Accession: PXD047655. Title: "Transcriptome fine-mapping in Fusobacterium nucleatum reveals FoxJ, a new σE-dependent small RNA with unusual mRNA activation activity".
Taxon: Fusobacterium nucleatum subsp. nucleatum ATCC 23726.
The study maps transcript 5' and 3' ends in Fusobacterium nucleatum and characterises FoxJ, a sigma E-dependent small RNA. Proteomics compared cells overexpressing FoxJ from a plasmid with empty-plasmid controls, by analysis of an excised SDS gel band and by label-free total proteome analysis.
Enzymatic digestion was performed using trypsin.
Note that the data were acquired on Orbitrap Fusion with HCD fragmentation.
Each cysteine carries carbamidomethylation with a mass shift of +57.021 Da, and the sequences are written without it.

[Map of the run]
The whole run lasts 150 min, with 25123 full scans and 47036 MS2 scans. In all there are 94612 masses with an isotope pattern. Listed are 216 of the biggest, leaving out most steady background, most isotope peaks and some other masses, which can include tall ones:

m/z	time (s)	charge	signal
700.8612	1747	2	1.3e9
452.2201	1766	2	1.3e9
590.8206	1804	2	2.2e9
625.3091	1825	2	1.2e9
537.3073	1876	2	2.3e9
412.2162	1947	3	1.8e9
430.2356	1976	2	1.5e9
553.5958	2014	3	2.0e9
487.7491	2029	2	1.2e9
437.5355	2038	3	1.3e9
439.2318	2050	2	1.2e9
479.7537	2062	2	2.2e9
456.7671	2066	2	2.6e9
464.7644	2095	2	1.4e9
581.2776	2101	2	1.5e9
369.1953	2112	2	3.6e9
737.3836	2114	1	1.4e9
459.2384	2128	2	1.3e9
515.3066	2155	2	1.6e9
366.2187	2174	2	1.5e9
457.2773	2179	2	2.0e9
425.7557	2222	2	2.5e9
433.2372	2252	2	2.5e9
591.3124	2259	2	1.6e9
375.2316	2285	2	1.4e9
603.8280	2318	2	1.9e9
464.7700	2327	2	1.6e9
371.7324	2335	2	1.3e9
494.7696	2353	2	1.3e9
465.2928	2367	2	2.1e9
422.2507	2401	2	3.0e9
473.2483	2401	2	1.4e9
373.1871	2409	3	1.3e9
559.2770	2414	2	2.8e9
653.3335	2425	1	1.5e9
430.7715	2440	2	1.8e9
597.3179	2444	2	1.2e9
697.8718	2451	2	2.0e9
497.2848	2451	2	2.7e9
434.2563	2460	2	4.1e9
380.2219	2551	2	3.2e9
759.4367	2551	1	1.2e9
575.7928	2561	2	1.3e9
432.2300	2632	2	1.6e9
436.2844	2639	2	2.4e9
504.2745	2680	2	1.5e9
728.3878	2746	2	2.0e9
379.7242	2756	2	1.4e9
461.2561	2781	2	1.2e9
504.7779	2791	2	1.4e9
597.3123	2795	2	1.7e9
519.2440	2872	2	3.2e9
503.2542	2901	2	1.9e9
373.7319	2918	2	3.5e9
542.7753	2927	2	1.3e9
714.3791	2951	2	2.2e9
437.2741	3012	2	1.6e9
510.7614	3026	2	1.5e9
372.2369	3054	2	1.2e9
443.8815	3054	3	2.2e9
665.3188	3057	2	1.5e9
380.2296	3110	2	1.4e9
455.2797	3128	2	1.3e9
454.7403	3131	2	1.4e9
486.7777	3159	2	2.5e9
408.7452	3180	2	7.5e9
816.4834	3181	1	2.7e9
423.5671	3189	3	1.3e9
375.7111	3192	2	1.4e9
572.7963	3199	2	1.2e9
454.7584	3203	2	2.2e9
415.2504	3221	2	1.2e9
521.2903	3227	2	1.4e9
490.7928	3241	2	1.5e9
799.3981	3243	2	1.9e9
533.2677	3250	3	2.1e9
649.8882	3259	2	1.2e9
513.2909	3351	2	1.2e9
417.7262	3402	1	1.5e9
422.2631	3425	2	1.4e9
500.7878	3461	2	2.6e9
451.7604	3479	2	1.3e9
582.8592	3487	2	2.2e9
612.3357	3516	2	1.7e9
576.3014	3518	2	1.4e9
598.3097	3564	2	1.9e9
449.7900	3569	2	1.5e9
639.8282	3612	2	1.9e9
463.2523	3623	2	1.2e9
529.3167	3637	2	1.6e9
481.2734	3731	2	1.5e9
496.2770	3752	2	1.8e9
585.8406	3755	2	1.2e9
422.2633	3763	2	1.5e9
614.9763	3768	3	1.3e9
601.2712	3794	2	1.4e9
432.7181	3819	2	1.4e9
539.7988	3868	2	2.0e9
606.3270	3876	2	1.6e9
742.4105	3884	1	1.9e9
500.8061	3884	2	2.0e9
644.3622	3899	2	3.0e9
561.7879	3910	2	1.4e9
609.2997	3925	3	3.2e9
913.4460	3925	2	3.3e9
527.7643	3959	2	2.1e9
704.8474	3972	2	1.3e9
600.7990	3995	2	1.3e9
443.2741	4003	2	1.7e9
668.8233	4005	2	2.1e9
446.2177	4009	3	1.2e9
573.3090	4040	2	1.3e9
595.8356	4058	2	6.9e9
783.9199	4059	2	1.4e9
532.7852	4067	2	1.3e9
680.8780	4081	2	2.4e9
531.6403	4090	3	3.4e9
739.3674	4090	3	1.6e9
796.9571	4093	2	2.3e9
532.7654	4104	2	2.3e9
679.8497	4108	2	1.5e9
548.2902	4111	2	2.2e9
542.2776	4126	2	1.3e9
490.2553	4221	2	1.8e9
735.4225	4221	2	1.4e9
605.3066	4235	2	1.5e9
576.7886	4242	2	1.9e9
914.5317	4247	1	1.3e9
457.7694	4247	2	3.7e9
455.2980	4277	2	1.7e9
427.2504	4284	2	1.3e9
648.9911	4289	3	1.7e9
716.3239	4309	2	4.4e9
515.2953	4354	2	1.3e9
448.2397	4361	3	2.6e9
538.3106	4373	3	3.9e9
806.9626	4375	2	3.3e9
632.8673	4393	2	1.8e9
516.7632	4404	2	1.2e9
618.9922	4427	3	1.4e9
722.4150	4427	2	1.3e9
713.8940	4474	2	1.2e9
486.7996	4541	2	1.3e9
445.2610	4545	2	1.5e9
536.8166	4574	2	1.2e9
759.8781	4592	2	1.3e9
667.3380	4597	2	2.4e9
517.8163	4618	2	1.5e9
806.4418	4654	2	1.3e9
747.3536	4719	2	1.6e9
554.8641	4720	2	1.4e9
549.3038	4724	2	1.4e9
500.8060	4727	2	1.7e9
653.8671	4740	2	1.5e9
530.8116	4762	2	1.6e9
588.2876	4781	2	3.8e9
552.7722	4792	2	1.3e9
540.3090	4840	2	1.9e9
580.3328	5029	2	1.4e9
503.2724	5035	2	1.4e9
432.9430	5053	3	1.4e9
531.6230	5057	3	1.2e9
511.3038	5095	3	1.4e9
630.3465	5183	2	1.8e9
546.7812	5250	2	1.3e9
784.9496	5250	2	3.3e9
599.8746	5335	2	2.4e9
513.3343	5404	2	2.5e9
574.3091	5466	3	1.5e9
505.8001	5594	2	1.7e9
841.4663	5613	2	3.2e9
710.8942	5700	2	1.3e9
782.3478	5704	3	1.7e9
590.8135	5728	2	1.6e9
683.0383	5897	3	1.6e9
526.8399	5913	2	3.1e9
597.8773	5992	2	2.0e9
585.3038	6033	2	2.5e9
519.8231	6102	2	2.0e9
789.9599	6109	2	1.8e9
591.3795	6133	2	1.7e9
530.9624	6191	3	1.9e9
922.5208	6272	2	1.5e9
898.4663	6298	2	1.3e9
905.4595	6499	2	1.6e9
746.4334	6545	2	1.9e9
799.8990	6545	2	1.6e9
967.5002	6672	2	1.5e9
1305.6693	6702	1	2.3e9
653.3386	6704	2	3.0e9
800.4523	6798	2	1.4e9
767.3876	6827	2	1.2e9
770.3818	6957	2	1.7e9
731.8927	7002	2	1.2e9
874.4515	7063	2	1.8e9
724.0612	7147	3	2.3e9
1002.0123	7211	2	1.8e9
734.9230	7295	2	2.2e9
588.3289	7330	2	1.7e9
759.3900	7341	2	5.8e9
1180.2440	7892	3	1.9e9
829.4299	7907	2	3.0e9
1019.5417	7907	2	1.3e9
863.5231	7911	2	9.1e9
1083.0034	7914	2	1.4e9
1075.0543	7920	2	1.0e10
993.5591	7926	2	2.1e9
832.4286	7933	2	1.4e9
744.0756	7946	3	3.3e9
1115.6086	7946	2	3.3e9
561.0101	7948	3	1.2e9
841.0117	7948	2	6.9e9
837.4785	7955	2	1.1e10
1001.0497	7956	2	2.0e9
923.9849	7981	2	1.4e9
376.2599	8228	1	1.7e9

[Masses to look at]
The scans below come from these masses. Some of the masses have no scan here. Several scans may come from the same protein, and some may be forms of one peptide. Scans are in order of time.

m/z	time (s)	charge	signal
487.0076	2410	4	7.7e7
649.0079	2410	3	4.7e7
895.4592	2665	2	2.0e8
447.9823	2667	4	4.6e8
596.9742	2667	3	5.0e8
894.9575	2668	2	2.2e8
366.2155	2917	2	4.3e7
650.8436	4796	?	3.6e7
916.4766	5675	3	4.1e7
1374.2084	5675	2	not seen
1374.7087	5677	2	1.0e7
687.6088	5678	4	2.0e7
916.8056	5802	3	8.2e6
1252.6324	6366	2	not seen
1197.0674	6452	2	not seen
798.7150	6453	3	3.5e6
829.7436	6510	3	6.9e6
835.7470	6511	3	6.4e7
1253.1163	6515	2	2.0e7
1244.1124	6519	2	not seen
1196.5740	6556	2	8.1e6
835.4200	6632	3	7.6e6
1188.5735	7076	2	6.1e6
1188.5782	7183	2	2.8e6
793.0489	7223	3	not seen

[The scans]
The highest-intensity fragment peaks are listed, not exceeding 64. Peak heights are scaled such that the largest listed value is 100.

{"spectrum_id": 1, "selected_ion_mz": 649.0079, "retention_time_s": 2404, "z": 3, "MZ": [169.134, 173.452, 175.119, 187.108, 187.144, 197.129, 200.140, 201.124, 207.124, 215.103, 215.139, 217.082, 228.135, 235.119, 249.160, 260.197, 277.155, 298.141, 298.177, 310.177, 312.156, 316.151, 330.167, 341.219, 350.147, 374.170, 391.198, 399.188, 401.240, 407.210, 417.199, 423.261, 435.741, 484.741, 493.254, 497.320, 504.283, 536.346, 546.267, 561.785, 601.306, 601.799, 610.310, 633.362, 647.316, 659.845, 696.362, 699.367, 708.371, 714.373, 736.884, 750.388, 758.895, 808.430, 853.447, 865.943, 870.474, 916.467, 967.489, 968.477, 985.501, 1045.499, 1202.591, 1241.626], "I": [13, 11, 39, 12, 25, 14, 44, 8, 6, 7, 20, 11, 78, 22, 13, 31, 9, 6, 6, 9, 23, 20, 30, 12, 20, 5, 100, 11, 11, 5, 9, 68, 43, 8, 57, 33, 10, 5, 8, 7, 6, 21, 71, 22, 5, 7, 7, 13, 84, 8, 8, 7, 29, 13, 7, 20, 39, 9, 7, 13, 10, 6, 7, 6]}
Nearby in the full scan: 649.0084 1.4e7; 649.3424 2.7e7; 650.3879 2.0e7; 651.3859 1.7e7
Assignments: 175.12 (y1); 187.11 (internal-DV-CO); 187.14 (a2); 197.13 (b2-H2O); 201.12 (internal-VT); 207.12 (internal-PH-CO); 215.10 (internal-DV); 215.14 (b2); 217.08 (internal-TD); 235.12 (internal-PH); 298.14 (internal-TDV-H2O); 298.18 (internal-VTP); 312.16 (b3-H2O); 316.15 (internal-TDV); 330.17 (b3); 350.15 (internal-PHN(deam)); 417.20 (internal-TDVT); 435.74 (y7++); 484.74 (y8-NH3++); 493.25 (y8++); 497.32 (y4); 546.27 (internal-PVPHN(deam)); 561.79 (y9++); 601.80 (y10-NH3++); 610.31 (y10++); 659.85 (y11++); 708.37 (y12++); 750.39 (y13-NH3++); 758.90 (y13++); 808.43 (y14++); 853.45 (y7-NH3); 865.94 (y15++); 870.47 (y7); 916.47 (y16++); 968.48 (y8-NH3); 985.50 (y8); 1202.59 (y10-NH3)
Matches:
1) ITDVTPVPHN(deam)GCRPPKR: 0.99

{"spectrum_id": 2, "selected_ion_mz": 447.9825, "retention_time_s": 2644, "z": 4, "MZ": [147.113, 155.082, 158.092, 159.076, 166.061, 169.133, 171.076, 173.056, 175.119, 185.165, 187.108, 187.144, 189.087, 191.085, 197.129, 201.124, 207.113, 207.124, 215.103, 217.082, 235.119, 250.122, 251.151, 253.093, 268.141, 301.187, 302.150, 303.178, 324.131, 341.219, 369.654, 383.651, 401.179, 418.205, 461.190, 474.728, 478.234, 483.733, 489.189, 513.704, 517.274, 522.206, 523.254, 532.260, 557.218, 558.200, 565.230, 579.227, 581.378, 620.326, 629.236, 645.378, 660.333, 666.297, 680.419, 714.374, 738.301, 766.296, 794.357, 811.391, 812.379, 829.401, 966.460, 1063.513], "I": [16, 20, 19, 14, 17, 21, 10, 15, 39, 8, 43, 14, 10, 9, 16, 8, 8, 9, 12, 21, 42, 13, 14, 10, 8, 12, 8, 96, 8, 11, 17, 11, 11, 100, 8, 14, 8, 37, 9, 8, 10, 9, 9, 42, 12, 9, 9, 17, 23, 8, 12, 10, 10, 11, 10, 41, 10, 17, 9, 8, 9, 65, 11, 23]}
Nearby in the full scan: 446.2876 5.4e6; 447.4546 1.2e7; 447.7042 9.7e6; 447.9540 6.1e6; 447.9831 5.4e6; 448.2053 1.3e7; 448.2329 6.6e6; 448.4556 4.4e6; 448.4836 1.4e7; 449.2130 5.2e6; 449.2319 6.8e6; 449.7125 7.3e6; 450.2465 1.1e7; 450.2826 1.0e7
Relative to scan 1, the neutral mass is about 156.10 Da lighter. Shifted by that mass, divided by the ion's charge: that scan's y4 to 341.22 (y3 here), y7 to 714.37 (y6 here), y8 to 829.40 (y7 here), y9++ to 483.73 (y8++ here), y10++ to 532.26 (y9++ here).
Assignments: 147.11 (y1); 187.14 (a2); 197.13 (b2-H2O); 341.22 (y3); 483.73 (y8++); 489.19 (internal-N(deam)GCR); 532.26 (y9++); 714.37 (y6); 812.38 (y7-NH3); 829.40 (y7); 966.46 (y8); 1063.51 (y9)
Matches:
1) ITDVTPVPHN(deam)GCRPPK: 0.90

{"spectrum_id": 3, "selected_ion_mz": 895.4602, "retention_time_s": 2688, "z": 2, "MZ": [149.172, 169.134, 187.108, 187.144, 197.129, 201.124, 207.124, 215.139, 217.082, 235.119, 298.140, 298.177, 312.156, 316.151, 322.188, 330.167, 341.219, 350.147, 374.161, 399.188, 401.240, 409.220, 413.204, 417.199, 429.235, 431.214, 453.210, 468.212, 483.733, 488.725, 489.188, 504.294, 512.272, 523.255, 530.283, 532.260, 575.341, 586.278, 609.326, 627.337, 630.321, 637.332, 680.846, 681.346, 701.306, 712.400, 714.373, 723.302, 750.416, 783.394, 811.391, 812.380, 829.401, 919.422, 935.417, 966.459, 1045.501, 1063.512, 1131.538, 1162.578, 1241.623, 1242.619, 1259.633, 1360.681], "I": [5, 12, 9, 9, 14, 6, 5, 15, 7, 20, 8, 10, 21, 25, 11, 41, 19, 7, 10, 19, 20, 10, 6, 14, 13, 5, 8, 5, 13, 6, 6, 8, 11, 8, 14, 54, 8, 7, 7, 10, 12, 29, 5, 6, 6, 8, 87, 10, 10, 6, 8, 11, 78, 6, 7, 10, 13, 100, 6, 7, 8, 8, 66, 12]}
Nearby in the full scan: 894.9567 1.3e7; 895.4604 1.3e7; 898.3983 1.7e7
Assignments: 187.14 (a2); 197.13 (b2-H2O); 201.12 (internal-VT); 207.12 (internal-PH-CO); 215.14 (b2); 217.08 (internal-TD); 235.12 (internal-PH); 298.14 (internal-TDV-H2O); 298.18 (internal-VTP); 312.16 (b3-H2O); 316.15 (internal-TDV); 330.17 (b3); 341.22 (y3); 350.15 (internal-PHN(deam)); 374.16 (internal-GCR); 401.24 (a4); 413.20 (internal-DVTP); 417.20 (internal-TDVT); 429.24 (b4); 483.73 (y8++); 489.19 (internal-N(deam)GCR); 512.27 (b5-H2O); 530.28 (b5); 532.26 (y9++); 609.33 (b6-H2O); 627.34 (b6); 630.32 (y11++); 680.85 (y12++); 681.35 (y12++ M+1); 714.37 (y6); 723.30 (internal-PHN(deam)GCR); 812.38 (y7-NH3); 829.40 (y7); 966.46 (y8); 1063.51 (y9); 1162.58 (y10); 1259.63 (y11); 1360.68 (y12)
Matches:
1) ITDVTPVPHN(deam)GCRPPK picked at isotope +1: 0.80

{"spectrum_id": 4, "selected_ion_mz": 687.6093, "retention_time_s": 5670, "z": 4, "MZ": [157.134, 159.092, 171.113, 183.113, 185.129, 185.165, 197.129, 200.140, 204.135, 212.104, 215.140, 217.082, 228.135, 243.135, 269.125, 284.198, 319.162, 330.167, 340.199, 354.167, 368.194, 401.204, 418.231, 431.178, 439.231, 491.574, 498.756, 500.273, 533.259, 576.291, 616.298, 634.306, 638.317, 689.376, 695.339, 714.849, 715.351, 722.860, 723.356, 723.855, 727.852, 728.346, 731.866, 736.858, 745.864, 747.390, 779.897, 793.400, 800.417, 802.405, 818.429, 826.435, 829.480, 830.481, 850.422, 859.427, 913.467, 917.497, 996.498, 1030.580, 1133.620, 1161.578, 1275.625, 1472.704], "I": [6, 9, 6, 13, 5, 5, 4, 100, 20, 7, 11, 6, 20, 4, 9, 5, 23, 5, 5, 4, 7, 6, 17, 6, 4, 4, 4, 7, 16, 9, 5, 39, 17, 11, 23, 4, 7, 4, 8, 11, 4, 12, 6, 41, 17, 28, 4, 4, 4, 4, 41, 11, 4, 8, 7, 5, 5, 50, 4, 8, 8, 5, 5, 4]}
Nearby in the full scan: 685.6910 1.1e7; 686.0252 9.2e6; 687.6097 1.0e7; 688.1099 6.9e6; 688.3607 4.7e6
Assignments: 157.13 (internal-AI-CO); 171.11 (internal-VA); 185.13 (internal-AI); 197.13 (internal-TI-H2O); 200.14 (a2); 204.14 (y2); 212.10 (internal-PN); 215.14 (internal-TI); 217.08 (internal-TD); 228.14 (b2); 269.13 (internal-PNG); 284.20 (internal-IVA); 319.16 (y3); 330.17 (internal-ITD); 368.19 (internal-PNGV); 401.20 (y4-NH3); 418.23 (y4); 431.18 (internal-TDVD); 439.23 (b4); 533.26 (y5); 576.29 (internal-PNGVAH); 616.30 (y6-H2O); 634.31 (y6); 747.39 (y7); 800.42 (y8-H2O); 818.43 (y8); 850.42 (b16-H2O++); 859.43 (b16++); 917.50 (y9); 1030.58 (y10)
Matches:
1) NIPNGVAHIHSTFNNTIVAITDVDGK: 0.90

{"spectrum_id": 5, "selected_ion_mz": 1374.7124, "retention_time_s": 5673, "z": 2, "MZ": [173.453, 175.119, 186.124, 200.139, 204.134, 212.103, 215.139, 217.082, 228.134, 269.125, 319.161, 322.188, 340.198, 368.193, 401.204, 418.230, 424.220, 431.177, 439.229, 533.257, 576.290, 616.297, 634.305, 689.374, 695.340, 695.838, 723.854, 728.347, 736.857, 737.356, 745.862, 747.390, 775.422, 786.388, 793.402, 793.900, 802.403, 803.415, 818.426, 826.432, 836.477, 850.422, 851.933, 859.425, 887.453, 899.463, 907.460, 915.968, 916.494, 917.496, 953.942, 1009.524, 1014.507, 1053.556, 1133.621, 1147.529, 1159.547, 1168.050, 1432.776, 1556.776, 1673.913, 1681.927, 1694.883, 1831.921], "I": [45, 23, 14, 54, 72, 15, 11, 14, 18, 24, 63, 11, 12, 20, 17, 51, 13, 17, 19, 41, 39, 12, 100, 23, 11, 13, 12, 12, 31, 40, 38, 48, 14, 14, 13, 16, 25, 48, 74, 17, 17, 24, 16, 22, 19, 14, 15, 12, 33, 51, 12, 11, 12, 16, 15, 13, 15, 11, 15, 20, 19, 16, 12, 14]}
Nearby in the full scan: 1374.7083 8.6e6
Assignments: 186.12 (y2-H2O); 200.14 (a2); 204.13 (y2); 212.10 (internal-PN); 215.14 (internal-TI); 217.08 (internal-TD); 228.13 (b2); 269.13 (internal-PNG); 319.16 (y3); 322.19 (internal-AHI); 368.19 (internal-PNGV); 401.20 (y4-NH3); 418.23 (y4); 431.18 (internal-TDVD); 439.23 (b4); 533.26 (y5); 576.29 (internal-PNGVAH); 616.30 (y6-H2O); 634.31 (y6); 747.39 (y7); 775.42 (a8); 786.39 (b8-NH3); 803.42 (b8); 818.43 (y8); 850.42 (b16-H2O++); 859.43 (b16++); 907.46 (b17-NH3++); 915.97 (b17++); 916.49 (b9); 917.50 (y9); 1053.56 (b10); 1831.92 (y17)
Matches:
1) NIPNGVAHIHSTFNNTIVAITDVDGK picked at isotope +1: 0.99

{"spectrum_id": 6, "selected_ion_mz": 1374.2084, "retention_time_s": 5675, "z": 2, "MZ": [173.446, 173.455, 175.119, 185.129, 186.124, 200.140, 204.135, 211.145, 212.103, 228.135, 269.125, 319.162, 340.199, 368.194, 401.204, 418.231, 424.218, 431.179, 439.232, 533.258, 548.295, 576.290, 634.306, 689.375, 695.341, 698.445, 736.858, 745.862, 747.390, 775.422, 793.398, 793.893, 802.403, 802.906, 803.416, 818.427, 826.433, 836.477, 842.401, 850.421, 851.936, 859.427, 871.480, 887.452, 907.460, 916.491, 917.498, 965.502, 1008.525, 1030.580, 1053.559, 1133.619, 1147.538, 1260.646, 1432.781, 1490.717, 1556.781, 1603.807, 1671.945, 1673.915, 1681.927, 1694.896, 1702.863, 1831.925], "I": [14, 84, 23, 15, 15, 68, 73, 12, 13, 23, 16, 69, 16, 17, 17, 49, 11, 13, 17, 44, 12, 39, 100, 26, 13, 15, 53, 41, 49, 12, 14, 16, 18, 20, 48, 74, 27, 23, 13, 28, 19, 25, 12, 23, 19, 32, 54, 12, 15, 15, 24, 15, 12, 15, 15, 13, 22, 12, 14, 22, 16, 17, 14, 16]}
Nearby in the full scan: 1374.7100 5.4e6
The same neutral mass as scan 4, at another charge and at about the same time. Shared peaks include scan 4's y3, y4, y5, y6, y7, y8, y9 and y10.
Assignments: 185.13 (internal-AI); 186.12 (y2-H2O); 200.14 (a2); 204.14 (y2); 211.15 (internal-IP); 212.10 (internal-PN); 228.14 (b2); 269.13 (internal-PNG); 319.16 (y3); 368.19 (internal-PNGV); 401.20 (y4-NH3); 418.23 (y4); 431.18 (internal-TDVD); 439.23 (b4); 533.26 (y5); 576.29 (internal-PNGVAH); 634.31 (y6); 747.39 (y7); 775.42 (a8); 803.42 (b8); 818.43 (y8); 850.42 (b16-H2O++); 859.43 (b16++); 907.46 (b17-NH3++); 917.50 (y9); 965.50 (b18++); 1030.58 (y10); 1053.56 (b10); 1260.65 (y24++); 1831.93 (y17)
Matches:
1) NIPNGVAHIHSTFNNTIVAITDVDGK: 0.98

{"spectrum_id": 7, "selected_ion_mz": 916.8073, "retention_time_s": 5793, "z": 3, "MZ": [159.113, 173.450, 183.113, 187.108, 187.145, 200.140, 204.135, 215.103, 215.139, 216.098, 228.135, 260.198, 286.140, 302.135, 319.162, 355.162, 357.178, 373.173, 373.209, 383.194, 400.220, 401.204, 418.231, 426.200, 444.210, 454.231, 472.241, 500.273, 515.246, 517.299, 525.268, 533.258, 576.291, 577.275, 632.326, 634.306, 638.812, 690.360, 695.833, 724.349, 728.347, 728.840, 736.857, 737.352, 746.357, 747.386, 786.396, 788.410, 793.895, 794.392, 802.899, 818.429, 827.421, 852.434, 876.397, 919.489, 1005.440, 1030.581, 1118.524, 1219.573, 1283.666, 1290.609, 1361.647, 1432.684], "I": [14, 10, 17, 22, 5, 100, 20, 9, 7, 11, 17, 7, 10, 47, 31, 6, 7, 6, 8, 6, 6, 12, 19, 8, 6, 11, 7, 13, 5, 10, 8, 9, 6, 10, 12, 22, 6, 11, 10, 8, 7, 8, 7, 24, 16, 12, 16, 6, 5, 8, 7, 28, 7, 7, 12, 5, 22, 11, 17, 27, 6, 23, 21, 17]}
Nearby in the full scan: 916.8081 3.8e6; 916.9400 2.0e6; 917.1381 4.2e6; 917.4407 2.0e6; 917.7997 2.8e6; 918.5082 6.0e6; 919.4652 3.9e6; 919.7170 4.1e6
Assignments: 187.11 (y2-NH3); 187.15 (internal-TI-CO); 200.14 (a2); 204.14 (y2); 215.10 (internal-DV); 215.14 (internal-TI); 216.10 (internal-NT); 228.14 (b2); 302.14 (y3-NH3); 319.16 (y3); 383.19 (internal-IPN(deam)G); 400.22 (y4-H2O); 401.20 (y4-NH3); 418.23 (y4); 515.25 (y5-H2O); 533.26 (y5); 577.28 (internal-PN(deam)GVAH); 634.31 (y6); 747.39 (y7); 786.40 (b8-H2O); 818.43 (y8); 1030.58 (y10)
Matches:
1) NIPN(deam)GVAHIHSTFNNTIVAITDVDGK: 0.35
2) NIPNGVAHIHSTFNNTIVAITDVDGK picked at isotope +1: 0.30
3) NIPNGVAHIHSTFN(deam)NTIVAITDVDGK: 0.10
4) NIPNGVAHIHSTFNN(deam)TIVAITDVDGK: 0.10

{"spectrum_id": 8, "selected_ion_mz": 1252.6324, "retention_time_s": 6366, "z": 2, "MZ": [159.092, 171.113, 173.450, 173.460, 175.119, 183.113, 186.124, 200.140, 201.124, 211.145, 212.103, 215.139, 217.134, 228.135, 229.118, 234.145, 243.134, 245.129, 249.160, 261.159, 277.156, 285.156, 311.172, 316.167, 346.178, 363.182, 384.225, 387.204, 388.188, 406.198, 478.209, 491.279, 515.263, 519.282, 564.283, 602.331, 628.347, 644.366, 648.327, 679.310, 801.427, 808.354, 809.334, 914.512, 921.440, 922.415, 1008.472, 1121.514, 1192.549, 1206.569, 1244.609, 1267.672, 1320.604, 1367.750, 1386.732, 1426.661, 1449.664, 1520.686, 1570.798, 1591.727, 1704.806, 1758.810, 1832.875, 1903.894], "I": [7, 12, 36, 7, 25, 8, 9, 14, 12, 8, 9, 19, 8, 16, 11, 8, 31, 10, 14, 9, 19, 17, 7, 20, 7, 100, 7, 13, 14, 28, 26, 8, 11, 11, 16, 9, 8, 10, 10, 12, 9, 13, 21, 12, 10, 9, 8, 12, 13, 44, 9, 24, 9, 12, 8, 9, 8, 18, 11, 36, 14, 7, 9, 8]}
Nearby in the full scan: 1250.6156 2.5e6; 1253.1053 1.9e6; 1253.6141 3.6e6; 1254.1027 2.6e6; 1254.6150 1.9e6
Assignments: 175.12 (y1); 186.12 (b2); 316.17 (internal-PFA); 346.18 (internal-TPF); 363.18 (y3); 384.23 (b4); 387.20 (internal-PFAA); 515.26 (internal-PFAAQ); 602.33 (b6); 628.35 (internal-PFAAQI); 801.43 (b8); 914.51 (b9)
Matches:
1) KGTPFAAQIAAEQAAQIAMENGMR: 0.90

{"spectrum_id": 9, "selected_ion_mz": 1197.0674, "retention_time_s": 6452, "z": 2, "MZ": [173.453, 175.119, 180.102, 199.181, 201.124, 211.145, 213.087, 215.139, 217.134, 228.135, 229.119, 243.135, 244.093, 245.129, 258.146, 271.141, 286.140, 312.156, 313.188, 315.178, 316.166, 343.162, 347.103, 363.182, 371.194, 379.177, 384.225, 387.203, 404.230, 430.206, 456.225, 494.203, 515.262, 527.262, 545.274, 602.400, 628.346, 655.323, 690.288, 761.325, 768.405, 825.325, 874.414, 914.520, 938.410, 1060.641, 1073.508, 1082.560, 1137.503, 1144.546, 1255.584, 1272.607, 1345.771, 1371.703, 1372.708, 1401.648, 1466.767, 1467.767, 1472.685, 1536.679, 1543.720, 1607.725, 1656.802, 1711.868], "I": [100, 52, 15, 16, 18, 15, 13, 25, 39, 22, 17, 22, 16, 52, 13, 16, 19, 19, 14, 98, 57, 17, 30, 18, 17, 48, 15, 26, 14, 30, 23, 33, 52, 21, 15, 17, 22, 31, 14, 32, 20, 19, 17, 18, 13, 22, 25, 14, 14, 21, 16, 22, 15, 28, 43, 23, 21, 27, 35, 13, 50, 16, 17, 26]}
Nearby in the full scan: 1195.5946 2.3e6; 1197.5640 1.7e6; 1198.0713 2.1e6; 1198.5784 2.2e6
Assignments: 175.12 (y1); 228.14 (a3); 271.14 (internal-AAQ); 313.19 (internal-AQI); 315.18 (y3-CH4SO); 316.17 (internal-PFA); 379.18 (y3); 384.23 (internal-AAQI); 387.20 (internal-PFAA); 430.21 (y4-CH4SO); 456.23 (b5-H2O); 494.20 (y4); 515.26 (internal-PFAAQ); 527.26 (b6-H2O); 545.27 (b6); 628.35 (internal-PFAAQI); 655.32 (b7-H2O); 690.29 (y6-CH4SO); 761.33 (y7-CH4SO); 768.41 (b8-H2O); 825.33 (y7); 874.41 (y8-CH4SO); 938.41 (y8); 1073.51 (y10-CH4SO); 1137.50 (y10); 1144.55 (y11-CH4SO); 1272.61 (y12-CH4SO); 1401.65 (y13-CH4SO); 1472.69 (y14-CH4SO); 1536.68 (y14); 1543.72 (y15-CH4SO); 1607.73 (y15); 1656.80 (y16-CH4SO)
Matches:
1) GTPFAAQIAAEQAAQIAMEN(deam)GM(ox)R: 0.85
2) GTPFAAQIAAEQAAQIAM(ox)EN(deam)GMR: 0.05
The fragments leave the site open.

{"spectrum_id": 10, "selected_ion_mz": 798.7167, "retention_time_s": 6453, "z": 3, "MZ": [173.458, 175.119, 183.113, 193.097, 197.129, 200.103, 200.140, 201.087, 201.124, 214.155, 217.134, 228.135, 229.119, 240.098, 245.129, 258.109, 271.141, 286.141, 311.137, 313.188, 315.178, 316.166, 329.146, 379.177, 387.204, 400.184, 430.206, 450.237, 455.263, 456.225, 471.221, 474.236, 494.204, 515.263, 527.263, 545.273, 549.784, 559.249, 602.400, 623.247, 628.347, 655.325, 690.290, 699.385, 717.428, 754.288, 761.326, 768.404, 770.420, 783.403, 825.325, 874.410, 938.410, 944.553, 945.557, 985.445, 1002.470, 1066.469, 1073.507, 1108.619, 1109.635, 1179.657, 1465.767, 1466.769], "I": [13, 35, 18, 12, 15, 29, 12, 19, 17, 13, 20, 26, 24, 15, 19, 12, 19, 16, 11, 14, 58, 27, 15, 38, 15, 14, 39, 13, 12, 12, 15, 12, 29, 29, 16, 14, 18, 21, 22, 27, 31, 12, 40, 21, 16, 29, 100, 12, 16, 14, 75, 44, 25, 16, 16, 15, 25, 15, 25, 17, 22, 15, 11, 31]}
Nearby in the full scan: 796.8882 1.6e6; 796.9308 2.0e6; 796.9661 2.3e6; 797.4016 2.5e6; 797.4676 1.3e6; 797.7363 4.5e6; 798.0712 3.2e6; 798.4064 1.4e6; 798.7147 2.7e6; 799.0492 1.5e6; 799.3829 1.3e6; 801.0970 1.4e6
Assignments: 175.12 (y1); 228.14 (a3); 271.14 (internal-AAQ); 311.14 (internal-AEQ-H2O); 313.19 (internal-AQI); 315.18 (y3-CH4SO); 316.17 (internal-PFA); 329.15 (internal-AEQ); 379.18 (y3); 387.20 (internal-PFAA); 400.18 (internal-AAEQ); 430.21 (y4-CH4SO); 456.23 (b5-H2O); 474.24 (b5); 494.20 (y4); 515.26 (internal-PFAAQ); 527.26 (b6-H2O); 545.27 (b6); 559.25 (y5-CH4SO); 623.25 (y5); 628.35 (internal-PFAAQI); 655.33 (b7-H2O); 690.29 (y6-CH4SO); 754.29 (y6); 761.33 (y7-CH4SO); 768.40 (b8-H2O); 825.33 (y7); 874.41 (y8-CH4SO); 938.41 (y8); 1002.47 (y9-CH4SO); 1066.47 (y9); 1073.51 (y10-CH4SO)
Matches:
1) GTPFAAQIAAEQAAQIAMEN(deam)GM(ox)R picked at isotope +1: 0.40

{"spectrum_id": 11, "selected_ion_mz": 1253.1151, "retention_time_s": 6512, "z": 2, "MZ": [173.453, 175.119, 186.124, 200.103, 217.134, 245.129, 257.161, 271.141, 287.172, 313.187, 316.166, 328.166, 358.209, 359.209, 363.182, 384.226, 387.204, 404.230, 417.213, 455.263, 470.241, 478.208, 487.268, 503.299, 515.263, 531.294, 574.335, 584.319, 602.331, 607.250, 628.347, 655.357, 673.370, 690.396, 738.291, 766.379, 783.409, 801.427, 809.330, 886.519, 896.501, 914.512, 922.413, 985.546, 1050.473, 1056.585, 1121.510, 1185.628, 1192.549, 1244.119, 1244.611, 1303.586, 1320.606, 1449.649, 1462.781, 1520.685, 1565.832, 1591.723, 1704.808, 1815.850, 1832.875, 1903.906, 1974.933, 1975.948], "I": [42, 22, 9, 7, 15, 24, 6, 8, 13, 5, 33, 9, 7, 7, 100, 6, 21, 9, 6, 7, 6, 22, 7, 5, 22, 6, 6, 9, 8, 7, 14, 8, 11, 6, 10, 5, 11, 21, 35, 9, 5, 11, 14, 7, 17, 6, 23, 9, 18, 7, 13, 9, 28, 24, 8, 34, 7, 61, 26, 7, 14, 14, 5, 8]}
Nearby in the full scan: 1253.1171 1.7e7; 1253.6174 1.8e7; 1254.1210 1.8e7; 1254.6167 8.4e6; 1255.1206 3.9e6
Relative to scan 8, this peptide measures about 0.97 Da heavier. Recurring here: that scan's b2, b4, b6, b8, b9, y1 and y3.
Assignments: 175.12 (y1); 186.12 (b2); 200.10 (internal-AQ); 217.13 (internal-PF-CO); 245.13 (internal-PF); 271.14 (internal-AAQ); 287.17 (b3); 313.19 (internal-AQI); 316.17 (internal-PFA); 363.18 (y3); 384.23 (b4); 387.20 (internal-PFAA); 417.21 (internal-TPFA); 478.21 (y4); 503.30 (a5); 515.26 (internal-PFAAQ); 531.29 (b5); 574.34 (a6); 584.32 (b6-H2O); 602.33 (b6); 607.25 (y5); 628.35 (internal-PFAAQI); 655.36 (b7-H2O); 673.37 (b7); 738.29 (y6); 783.41 (b8-H2O); 801.43 (b8); 809.33 (y7); 886.52 (a9); 896.50 (b9-H2O); 914.51 (b9); 922.41 (y8); 985.55 (b10); 1050.47 (y9); 1056.59 (b11); 1121.51 (y10); 1185.63 (b12); 1192.55 (y11); 1244.12 (precursor-H2O++); 1244.61 (precursor-NH3++); 1303.59 (y12-NH3); 1320.61 (y12); 1449.65 (y13); 1520.69 (y14); 1591.72 (y15); 1704.81 (y16); 1815.85 (y17-NH3); 1832.88 (y17); 1903.91 (y18); 1974.93 (y19); 1975.95 (y19 M+1)
Matches:
1) KGTPFAAQIAAEQAAQIAMEN(deam)GMR: 0.99

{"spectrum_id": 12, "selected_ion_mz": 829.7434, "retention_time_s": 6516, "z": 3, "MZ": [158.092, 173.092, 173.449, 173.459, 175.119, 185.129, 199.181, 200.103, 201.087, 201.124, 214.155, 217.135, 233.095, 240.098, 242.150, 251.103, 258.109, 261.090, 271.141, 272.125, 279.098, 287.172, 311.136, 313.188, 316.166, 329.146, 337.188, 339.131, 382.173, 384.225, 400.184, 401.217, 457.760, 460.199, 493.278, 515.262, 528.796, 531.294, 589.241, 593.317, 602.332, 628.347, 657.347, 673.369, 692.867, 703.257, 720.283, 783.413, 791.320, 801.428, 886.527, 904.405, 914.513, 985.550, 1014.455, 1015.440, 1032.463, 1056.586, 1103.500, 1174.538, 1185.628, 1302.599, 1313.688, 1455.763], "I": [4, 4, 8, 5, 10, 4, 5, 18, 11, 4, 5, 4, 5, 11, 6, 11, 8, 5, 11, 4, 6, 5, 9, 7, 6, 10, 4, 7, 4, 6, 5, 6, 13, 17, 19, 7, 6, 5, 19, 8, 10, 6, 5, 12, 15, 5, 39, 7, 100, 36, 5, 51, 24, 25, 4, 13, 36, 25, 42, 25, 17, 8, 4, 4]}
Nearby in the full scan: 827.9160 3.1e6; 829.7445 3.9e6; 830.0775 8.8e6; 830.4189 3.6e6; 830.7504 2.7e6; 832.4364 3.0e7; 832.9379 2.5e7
Against scan 8, this peptide measures about 17.04 Da lighter. The peaks in common include that scan's b4, b6, b8, b9 and y1.
Assignments: 158.09 (y1-NH3); 173.09 (internal-AE-CO); 175.12 (y1); 185.13 (internal-IA); 200.10 (internal-AQ); 201.09 (internal-AE); 214.16 (internal-QI-CO); 233.10 (internal-ME-CO); 240.10 (internal-EQ-H2O); 242.15 (internal-QI); 258.11 (internal-EQ); 261.09 (internal-ME); 271.14 (internal-AAQ); 272.13 (internal-AAE); 287.17 (b3); 311.14 (internal-AEQ-H2O); 313.19 (internal-AQI); 316.17 (internal-PFA); 329.15 (internal-AEQ); 337.19 (b7++); 384.23 (b4); 400.18 (internal-AAEQ); 401.22 (b8++); 457.76 (b9++); 460.20 (y4); 493.28 (b10++); 515.26 (internal-PFAAQ); 528.80 (b11++); 531.29 (b5); 589.24 (y5); 593.32 (b12++); 602.33 (b6); 628.35 (internal-PFAAQI); 657.35 (b13++); 673.37 (b7); 692.87 (b14++); 703.26 (y6-NH3); 720.28 (y6); 783.41 (b8-H2O); 791.32 (y7); 801.43 (b8); 904.41 (y8); 914.51 (b9); 985.55 (b10); 1014.46 (y9-H2O); 1015.44 (y9-NH3); 1032.46 (y9); 1056.59 (b11); 1103.50 (y10); 1174.54 (y11); 1185.63 (b12); 1302.60 (y12); 1313.69 (b13); 1455.76 (b15)
Matches:
1) KGTPFAAQIAAEQAAQIAMEN(-nh3)GMR: 0.70

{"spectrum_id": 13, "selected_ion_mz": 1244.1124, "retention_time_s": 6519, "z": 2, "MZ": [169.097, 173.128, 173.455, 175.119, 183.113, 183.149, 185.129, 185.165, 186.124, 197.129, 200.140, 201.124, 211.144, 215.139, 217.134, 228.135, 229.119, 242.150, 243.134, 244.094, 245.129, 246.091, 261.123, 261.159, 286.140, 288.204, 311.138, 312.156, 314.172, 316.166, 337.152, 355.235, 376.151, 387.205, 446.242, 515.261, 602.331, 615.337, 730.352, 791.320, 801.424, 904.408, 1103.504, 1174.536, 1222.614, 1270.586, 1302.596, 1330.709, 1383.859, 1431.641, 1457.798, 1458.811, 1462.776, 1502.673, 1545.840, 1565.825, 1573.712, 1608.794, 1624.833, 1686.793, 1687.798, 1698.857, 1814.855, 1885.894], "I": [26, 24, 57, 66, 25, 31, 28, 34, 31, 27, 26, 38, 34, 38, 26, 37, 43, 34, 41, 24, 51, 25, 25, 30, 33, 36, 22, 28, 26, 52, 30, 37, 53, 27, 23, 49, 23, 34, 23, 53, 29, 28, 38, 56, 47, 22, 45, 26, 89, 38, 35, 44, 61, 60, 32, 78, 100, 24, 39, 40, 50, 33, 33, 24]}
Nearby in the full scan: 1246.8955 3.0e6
Compared with scan 8, the neutral mass is about 17.04 Da lighter. Recurring here: scan 8's b2, b6, b8 and y1.
Assignments: 169.10 (b2-NH3); 175.12 (y1); 186.12 (b2); 316.17 (internal-PFA); 387.21 (internal-PFAA); 515.26 (internal-PFAAQ); 602.33 (b6); 791.32 (y7); 801.42 (b8); 904.41 (y8); 1103.50 (y10); 1174.54 (y11); 1302.60 (y12); 1431.64 (y13); 1502.67 (y14); 1573.71 (y15); 1686.79 (y16); 1687.80 (y16 M+1); 1814.86 (y17); 1885.89 (y18)
Matches:
1) KGTPFAAQIAAEQAAQIAMEN(-nh3)GMR: 0.65

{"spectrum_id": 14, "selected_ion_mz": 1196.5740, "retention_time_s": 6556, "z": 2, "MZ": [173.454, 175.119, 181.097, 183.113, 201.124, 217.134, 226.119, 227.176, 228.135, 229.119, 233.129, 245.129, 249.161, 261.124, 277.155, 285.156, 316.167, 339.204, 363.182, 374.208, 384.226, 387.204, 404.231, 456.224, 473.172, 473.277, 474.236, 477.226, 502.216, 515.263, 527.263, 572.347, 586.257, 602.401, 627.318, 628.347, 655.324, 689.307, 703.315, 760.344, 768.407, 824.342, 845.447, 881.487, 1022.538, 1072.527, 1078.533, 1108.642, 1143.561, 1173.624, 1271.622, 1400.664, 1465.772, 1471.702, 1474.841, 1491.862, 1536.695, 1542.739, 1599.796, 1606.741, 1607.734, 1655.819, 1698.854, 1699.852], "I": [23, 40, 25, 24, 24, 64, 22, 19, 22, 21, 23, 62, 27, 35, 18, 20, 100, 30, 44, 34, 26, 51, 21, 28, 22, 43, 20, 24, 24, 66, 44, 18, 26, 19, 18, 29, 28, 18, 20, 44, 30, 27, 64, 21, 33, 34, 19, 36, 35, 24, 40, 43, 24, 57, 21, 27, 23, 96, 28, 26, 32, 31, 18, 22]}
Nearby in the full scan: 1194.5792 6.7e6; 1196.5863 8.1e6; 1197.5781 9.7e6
Relative to scan 9, the neutral mass is about 0.99 Da lighter. Shared peaks include scan 9's y1. Moved by the same mass: scan 9's y7 to 824.34, y15 to 1606.74.
Assignments: 175.12 (y1); 228.14 (a3); 363.18 (y3); 456.22 (b5-H2O); 474.24 (b5); 477.23 (y4); 527.26 (b6-H2O); 655.32 (b7-H2O); 689.31 (y6-CH4SO); 760.34 (y7-CH4SO); 768.41 (b8-H2O); 824.34 (y7); 1072.53 (y10-CH4SO); 1143.56 (y11-CH4SO); 1271.62 (y12-CH4SO); 1400.66 (y13-CH4SO); 1471.70 (y14-CH4SO); 1542.74 (y15-CH4SO); 1606.74 (y15); 1607.73 (y15 M+1); 1655.82 (y16-CH4SO)
Matches:
1) GTPFAAQIAAEQAAQIAM(ox)ENGMR: 0.90

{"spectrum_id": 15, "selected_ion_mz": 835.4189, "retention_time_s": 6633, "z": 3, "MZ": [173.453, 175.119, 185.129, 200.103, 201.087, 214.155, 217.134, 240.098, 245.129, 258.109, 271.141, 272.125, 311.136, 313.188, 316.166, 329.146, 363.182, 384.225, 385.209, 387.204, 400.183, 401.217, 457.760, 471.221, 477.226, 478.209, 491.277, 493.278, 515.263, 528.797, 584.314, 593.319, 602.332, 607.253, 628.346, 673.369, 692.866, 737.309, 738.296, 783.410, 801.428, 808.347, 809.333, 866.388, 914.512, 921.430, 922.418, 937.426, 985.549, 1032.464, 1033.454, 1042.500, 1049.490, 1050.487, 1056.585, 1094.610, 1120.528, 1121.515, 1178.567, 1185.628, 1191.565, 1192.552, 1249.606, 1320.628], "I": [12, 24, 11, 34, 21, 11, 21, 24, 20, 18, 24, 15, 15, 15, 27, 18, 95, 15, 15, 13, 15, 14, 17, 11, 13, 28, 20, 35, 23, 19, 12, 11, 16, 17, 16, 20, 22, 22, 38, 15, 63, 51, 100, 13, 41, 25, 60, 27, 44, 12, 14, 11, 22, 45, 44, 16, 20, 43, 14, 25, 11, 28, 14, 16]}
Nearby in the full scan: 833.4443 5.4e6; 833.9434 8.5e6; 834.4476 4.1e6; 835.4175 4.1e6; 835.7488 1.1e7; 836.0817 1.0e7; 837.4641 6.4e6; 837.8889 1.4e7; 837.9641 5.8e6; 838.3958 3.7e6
The same neutral mass as scan 8, at another charge, but 4 min later. The peaks in common include that scan's b4, b6, b8, b9, y1 and y3.
Assignments: 175.12 (y1); 185.13 (internal-IA); 200.10 (internal-AQ); 201.09 (internal-AE); 217.13 (internal-PF-CO); 240.10 (internal-EQ-H2O); 245.13 (internal-PF); 258.11 (internal-EQ); 271.14 (internal-AAQ); 272.13 (internal-AAE); 311.14 (internal-AEQ-H2O); 313.19 (internal-AQI); 316.17 (internal-PFA); 329.15 (internal-AEQ); 363.18 (y3); 384.23 (b4); 385.21 (internal-IAAE); 387.20 (internal-PFAA); 400.18 (internal-AAEQ); 401.22 (b8++); 457.76 (b9++); 477.23 (y4); 493.28 (b10++); 515.26 (internal-PFAAQ); 528.80 (b11++); 593.32 (b12++); 602.33 (b6); 628.35 (internal-PFAAQI); 673.37 (b7); 692.87 (b14++); 737.31 (y6); 783.41 (b8-H2O); 801.43 (b8); 808.35 (y7); 914.51 (b9); 921.43 (y8); 985.55 (b10); 1032.46 (y9-NH3); 1049.49 (y9); 1056.59 (b11); 1120.53 (y10); 1185.63 (b12); 1191.57 (y11)
Matches:
1) KGTPFAAQIAAEQAAQIAMENGMR: 0.99

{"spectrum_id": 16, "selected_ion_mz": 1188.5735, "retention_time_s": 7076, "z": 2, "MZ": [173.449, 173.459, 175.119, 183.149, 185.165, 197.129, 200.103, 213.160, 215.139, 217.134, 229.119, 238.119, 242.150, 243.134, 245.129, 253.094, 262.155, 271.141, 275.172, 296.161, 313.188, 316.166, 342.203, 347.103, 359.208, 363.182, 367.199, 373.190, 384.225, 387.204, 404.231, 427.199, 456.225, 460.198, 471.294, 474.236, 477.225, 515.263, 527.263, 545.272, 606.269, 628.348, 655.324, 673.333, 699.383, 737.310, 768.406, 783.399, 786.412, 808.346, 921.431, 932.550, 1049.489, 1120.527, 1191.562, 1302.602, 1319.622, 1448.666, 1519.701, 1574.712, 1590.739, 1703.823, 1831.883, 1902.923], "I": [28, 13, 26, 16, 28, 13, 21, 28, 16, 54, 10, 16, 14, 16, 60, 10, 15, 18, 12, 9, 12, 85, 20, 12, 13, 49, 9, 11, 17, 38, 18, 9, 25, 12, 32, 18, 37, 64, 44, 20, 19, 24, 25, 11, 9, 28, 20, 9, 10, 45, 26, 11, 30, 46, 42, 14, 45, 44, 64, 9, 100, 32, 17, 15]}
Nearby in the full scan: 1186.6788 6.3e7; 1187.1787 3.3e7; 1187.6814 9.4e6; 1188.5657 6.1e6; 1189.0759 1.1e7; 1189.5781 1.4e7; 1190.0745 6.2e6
Against scan 14, this peptide measures about 16.00 Da lighter. The peaks in common include that scan's b5, y1, y3 and y4. Shifted by that mass: that scan's y7 to 808.35, y15 to 1590.74.
Assignments: 175.12 (y1); 200.10 (internal-AQ); 217.13 (internal-PF-CO); 238.12 (b3-H2O); 242.15 (internal-QI); 245.13 (internal-PF); 271.14 (internal-AAQ); 313.19 (internal-AQI); 316.17 (internal-PFA); 363.18 (y3); 384.23 (internal-AAQI); 387.20 (internal-PFAA); 456.23 (b5-H2O); 460.20 (y4-NH3); 474.24 (b5); 477.23 (y4); 515.26 (internal-PFAAQ); 527.26 (b6-H2O); 545.27 (b6); 606.27 (y5); 628.35 (internal-PFAAQI); 655.32 (b7-H2O); 673.33 (b7); 737.31 (y6); 768.41 (b8-H2O); 786.41 (b8); 808.35 (y7); 921.43 (y8); 1049.49 (y9); 1120.53 (y10); 1191.56 (y11); 1302.60 (y12-NH3); 1319.62 (y12); 1448.67 (y13); 1519.70 (y14); 1590.74 (y15); 1703.82 (y16); 1831.88 (y17); 1902.92 (y18)
Matches:
1) GTPFAAQIAAEQAAQIAMENGMR: 0.99

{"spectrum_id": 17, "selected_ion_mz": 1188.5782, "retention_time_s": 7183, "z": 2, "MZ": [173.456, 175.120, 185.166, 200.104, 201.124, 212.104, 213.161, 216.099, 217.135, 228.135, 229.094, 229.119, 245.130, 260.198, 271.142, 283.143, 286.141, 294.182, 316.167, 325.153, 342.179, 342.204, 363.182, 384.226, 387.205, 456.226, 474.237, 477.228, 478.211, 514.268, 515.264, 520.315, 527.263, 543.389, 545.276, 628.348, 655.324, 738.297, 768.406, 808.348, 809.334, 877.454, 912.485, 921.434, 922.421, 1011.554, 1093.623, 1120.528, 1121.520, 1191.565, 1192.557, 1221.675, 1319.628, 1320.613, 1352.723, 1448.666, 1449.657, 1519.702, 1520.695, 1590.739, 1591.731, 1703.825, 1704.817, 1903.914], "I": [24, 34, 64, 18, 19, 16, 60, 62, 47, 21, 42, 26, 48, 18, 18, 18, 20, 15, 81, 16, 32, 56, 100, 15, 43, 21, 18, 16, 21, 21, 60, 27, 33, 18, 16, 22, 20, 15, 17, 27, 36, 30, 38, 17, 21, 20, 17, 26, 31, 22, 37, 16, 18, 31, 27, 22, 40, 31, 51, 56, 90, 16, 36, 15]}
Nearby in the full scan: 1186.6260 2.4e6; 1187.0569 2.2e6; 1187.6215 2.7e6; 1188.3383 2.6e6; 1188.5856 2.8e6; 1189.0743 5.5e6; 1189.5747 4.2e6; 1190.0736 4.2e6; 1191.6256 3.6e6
Same precursor as scan 16, but 2 min later. Shared peaks include scan 16's y8, y10, y11, y12, y13, y14, y15 and y16.
Assignments: 175.12 (y1); 228.14 (a3); 271.14 (internal-AAQ); 316.17 (internal-PFA); 363.18 (y3); 384.23 (internal-AAQI); 387.21 (internal-PFAA); 456.23 (b5-H2O); 474.24 (b5); 477.23 (y4); 515.26 (internal-PFAAQ); 527.26 (b6-H2O); 545.28 (b6); 628.35 (internal-PFAAQI); 655.32 (b7-H2O); 768.41 (b8-H2O); 808.35 (y7); 921.43 (y8); 1120.53 (y10); 1191.57 (y11); 1319.63 (y12); 1448.67 (y13); 1519.70 (y14); 1520.70 (y14 M+1); 1590.74 (y15); 1591.73 (y15 M+1); 1703.83 (y16)
Matches:
1) GTPFAAQIAAEQAAQIAMENGMR: 0.99

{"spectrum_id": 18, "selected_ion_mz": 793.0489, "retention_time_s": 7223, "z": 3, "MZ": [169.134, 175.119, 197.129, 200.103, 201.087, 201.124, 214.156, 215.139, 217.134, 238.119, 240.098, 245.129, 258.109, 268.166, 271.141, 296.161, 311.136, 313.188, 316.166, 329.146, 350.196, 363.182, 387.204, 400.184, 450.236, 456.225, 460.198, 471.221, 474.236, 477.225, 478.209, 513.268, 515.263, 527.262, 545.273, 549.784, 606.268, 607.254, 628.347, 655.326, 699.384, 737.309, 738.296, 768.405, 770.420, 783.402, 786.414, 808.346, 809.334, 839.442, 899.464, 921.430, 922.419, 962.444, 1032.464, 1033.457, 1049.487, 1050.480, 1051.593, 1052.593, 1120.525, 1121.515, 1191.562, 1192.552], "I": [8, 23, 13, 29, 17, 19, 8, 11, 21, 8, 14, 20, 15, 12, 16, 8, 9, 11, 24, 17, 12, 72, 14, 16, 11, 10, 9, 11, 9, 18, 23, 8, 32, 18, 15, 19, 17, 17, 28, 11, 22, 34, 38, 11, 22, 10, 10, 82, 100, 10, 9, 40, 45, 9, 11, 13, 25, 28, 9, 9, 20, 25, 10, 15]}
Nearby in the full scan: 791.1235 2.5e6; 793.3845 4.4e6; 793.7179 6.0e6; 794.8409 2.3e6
Relative to scan 17, this peptide measures about 0.98 Da heavier. The peaks in common include scan 17's b5, b6, y1 and y3. Moved by the same mass: scan 17's y4 to 478.21, y7 to 809.33, y8 to 922.42, y10 to 1121.52, y11 to 1192.55.
Assignments: 175.12 (y1); 238.12 (b3-H2O); 271.14 (internal-AAQ); 311.14 (internal-AEQ-H2O); 313.19 (internal-AQI); 316.17 (internal-PFA); 329.15 (internal-AEQ); 363.18 (y3); 387.20 (internal-PFAA); 400.18 (internal-AAEQ); 456.23 (b5-H2O); 460.20 (y4-H2O); 474.24 (b5); 478.21 (y4); 515.26 (internal-PFAAQ); 527.26 (b6-H2O); 545.27 (b6); 607.25 (y5); 628.35 (internal-PFAAQI); 655.33 (b7-H2O); 738.30 (y6); 768.41 (b8-H2O); 786.41 (b8); 809.33 (y7); 839.44 (b9-H2O); 922.42 (y8); 1032.46 (y9-H2O); 1033.46 (y9-NH3); 1050.48 (y9); 1121.52 (y10); 1192.55 (y11)
Matches:
1) GTPFAAQIAAEQAAQIAMEN(deam)GMR: 0.95

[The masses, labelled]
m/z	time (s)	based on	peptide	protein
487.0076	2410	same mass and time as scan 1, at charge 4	ITDVTPVPHN(deam)GCRPPKR	rpsK
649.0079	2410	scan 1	ITDVTPVPHN(deam)GCRPPKR	rpsK
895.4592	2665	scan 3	ITDVTPVPHN(deam)GCRPPK picked at isotope +1 (uncertain)	rpsK, if the peptide is right
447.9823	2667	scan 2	ITDVTPVPHN(deam)GCRPPK	rpsK
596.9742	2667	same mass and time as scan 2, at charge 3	ITDVTPVPHN(deam)GCRPPK	rpsK
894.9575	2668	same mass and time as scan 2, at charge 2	ITDVTPVPHN(deam)GCRPPK	rpsK
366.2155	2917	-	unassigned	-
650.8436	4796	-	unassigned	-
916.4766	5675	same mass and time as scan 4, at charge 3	NIPNGVAHIHSTFNNTIVAITDVDGK	rpsK
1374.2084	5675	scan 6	NIPNGVAHIHSTFNNTIVAITDVDGK	rpsK
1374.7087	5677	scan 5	NIPNGVAHIHSTFNNTIVAITDVDGK picked at isotope +1	rpsK
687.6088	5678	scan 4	NIPNGVAHIHSTFNNTIVAITDVDGK	rpsK
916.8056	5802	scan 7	NIPN(deam)GVAHIHSTFNNTIVAITDVDGK (modification uncertain)	rpsK
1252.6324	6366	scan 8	KGTPFAAQIAAEQAAQIAMENGMR	rpsK
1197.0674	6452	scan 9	GTPFAAQIAAEQAAQIAMEN(deam)GM(ox)R (site uncertain)	rpsK
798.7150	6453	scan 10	GTPFAAQIAAEQAAQIAMEN(deam)GM(ox)R picked at isotope +1 (only a guess)	rpsK, if the peptide is right
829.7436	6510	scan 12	KGTPFAAQIAAEQAAQIAMEN(-nh3)GMR (uncertain)	rpsK, if the peptide is right
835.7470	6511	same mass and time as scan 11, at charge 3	KGTPFAAQIAAEQAAQIAMEN(deam)GMR	rpsK
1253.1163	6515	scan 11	KGTPFAAQIAAEQAAQIAMEN(deam)GMR	rpsK
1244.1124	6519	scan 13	KGTPFAAQIAAEQAAQIAMEN(-nh3)GMR (uncertain)	rpsK, if the peptide is right
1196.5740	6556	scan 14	GTPFAAQIAAEQAAQIAM(ox)ENGMR	rpsK
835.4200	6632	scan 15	KGTPFAAQIAAEQAAQIAMENGMR	rpsK
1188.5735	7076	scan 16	GTPFAAQIAAEQAAQIAMENGMR	rpsK
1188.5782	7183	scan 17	GTPFAAQIAAEQAAQIAMENGMR	rpsK
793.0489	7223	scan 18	GTPFAAQIAAEQAAQIAMEN(deam)GMR	rpsK

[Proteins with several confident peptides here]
- Scans 1, 2, 4, 5, 6, 7, 8, 9, 11, 14, 15, 16, 17 and 18: 5 peptides of Small ribosomal subunit protein uS11 (rpsK, Q8RE42). These scans cover residues 15-40, 57-80 and 110-126 of its 129 residues. Scans 3, 10, 12 and 13 may belong here too.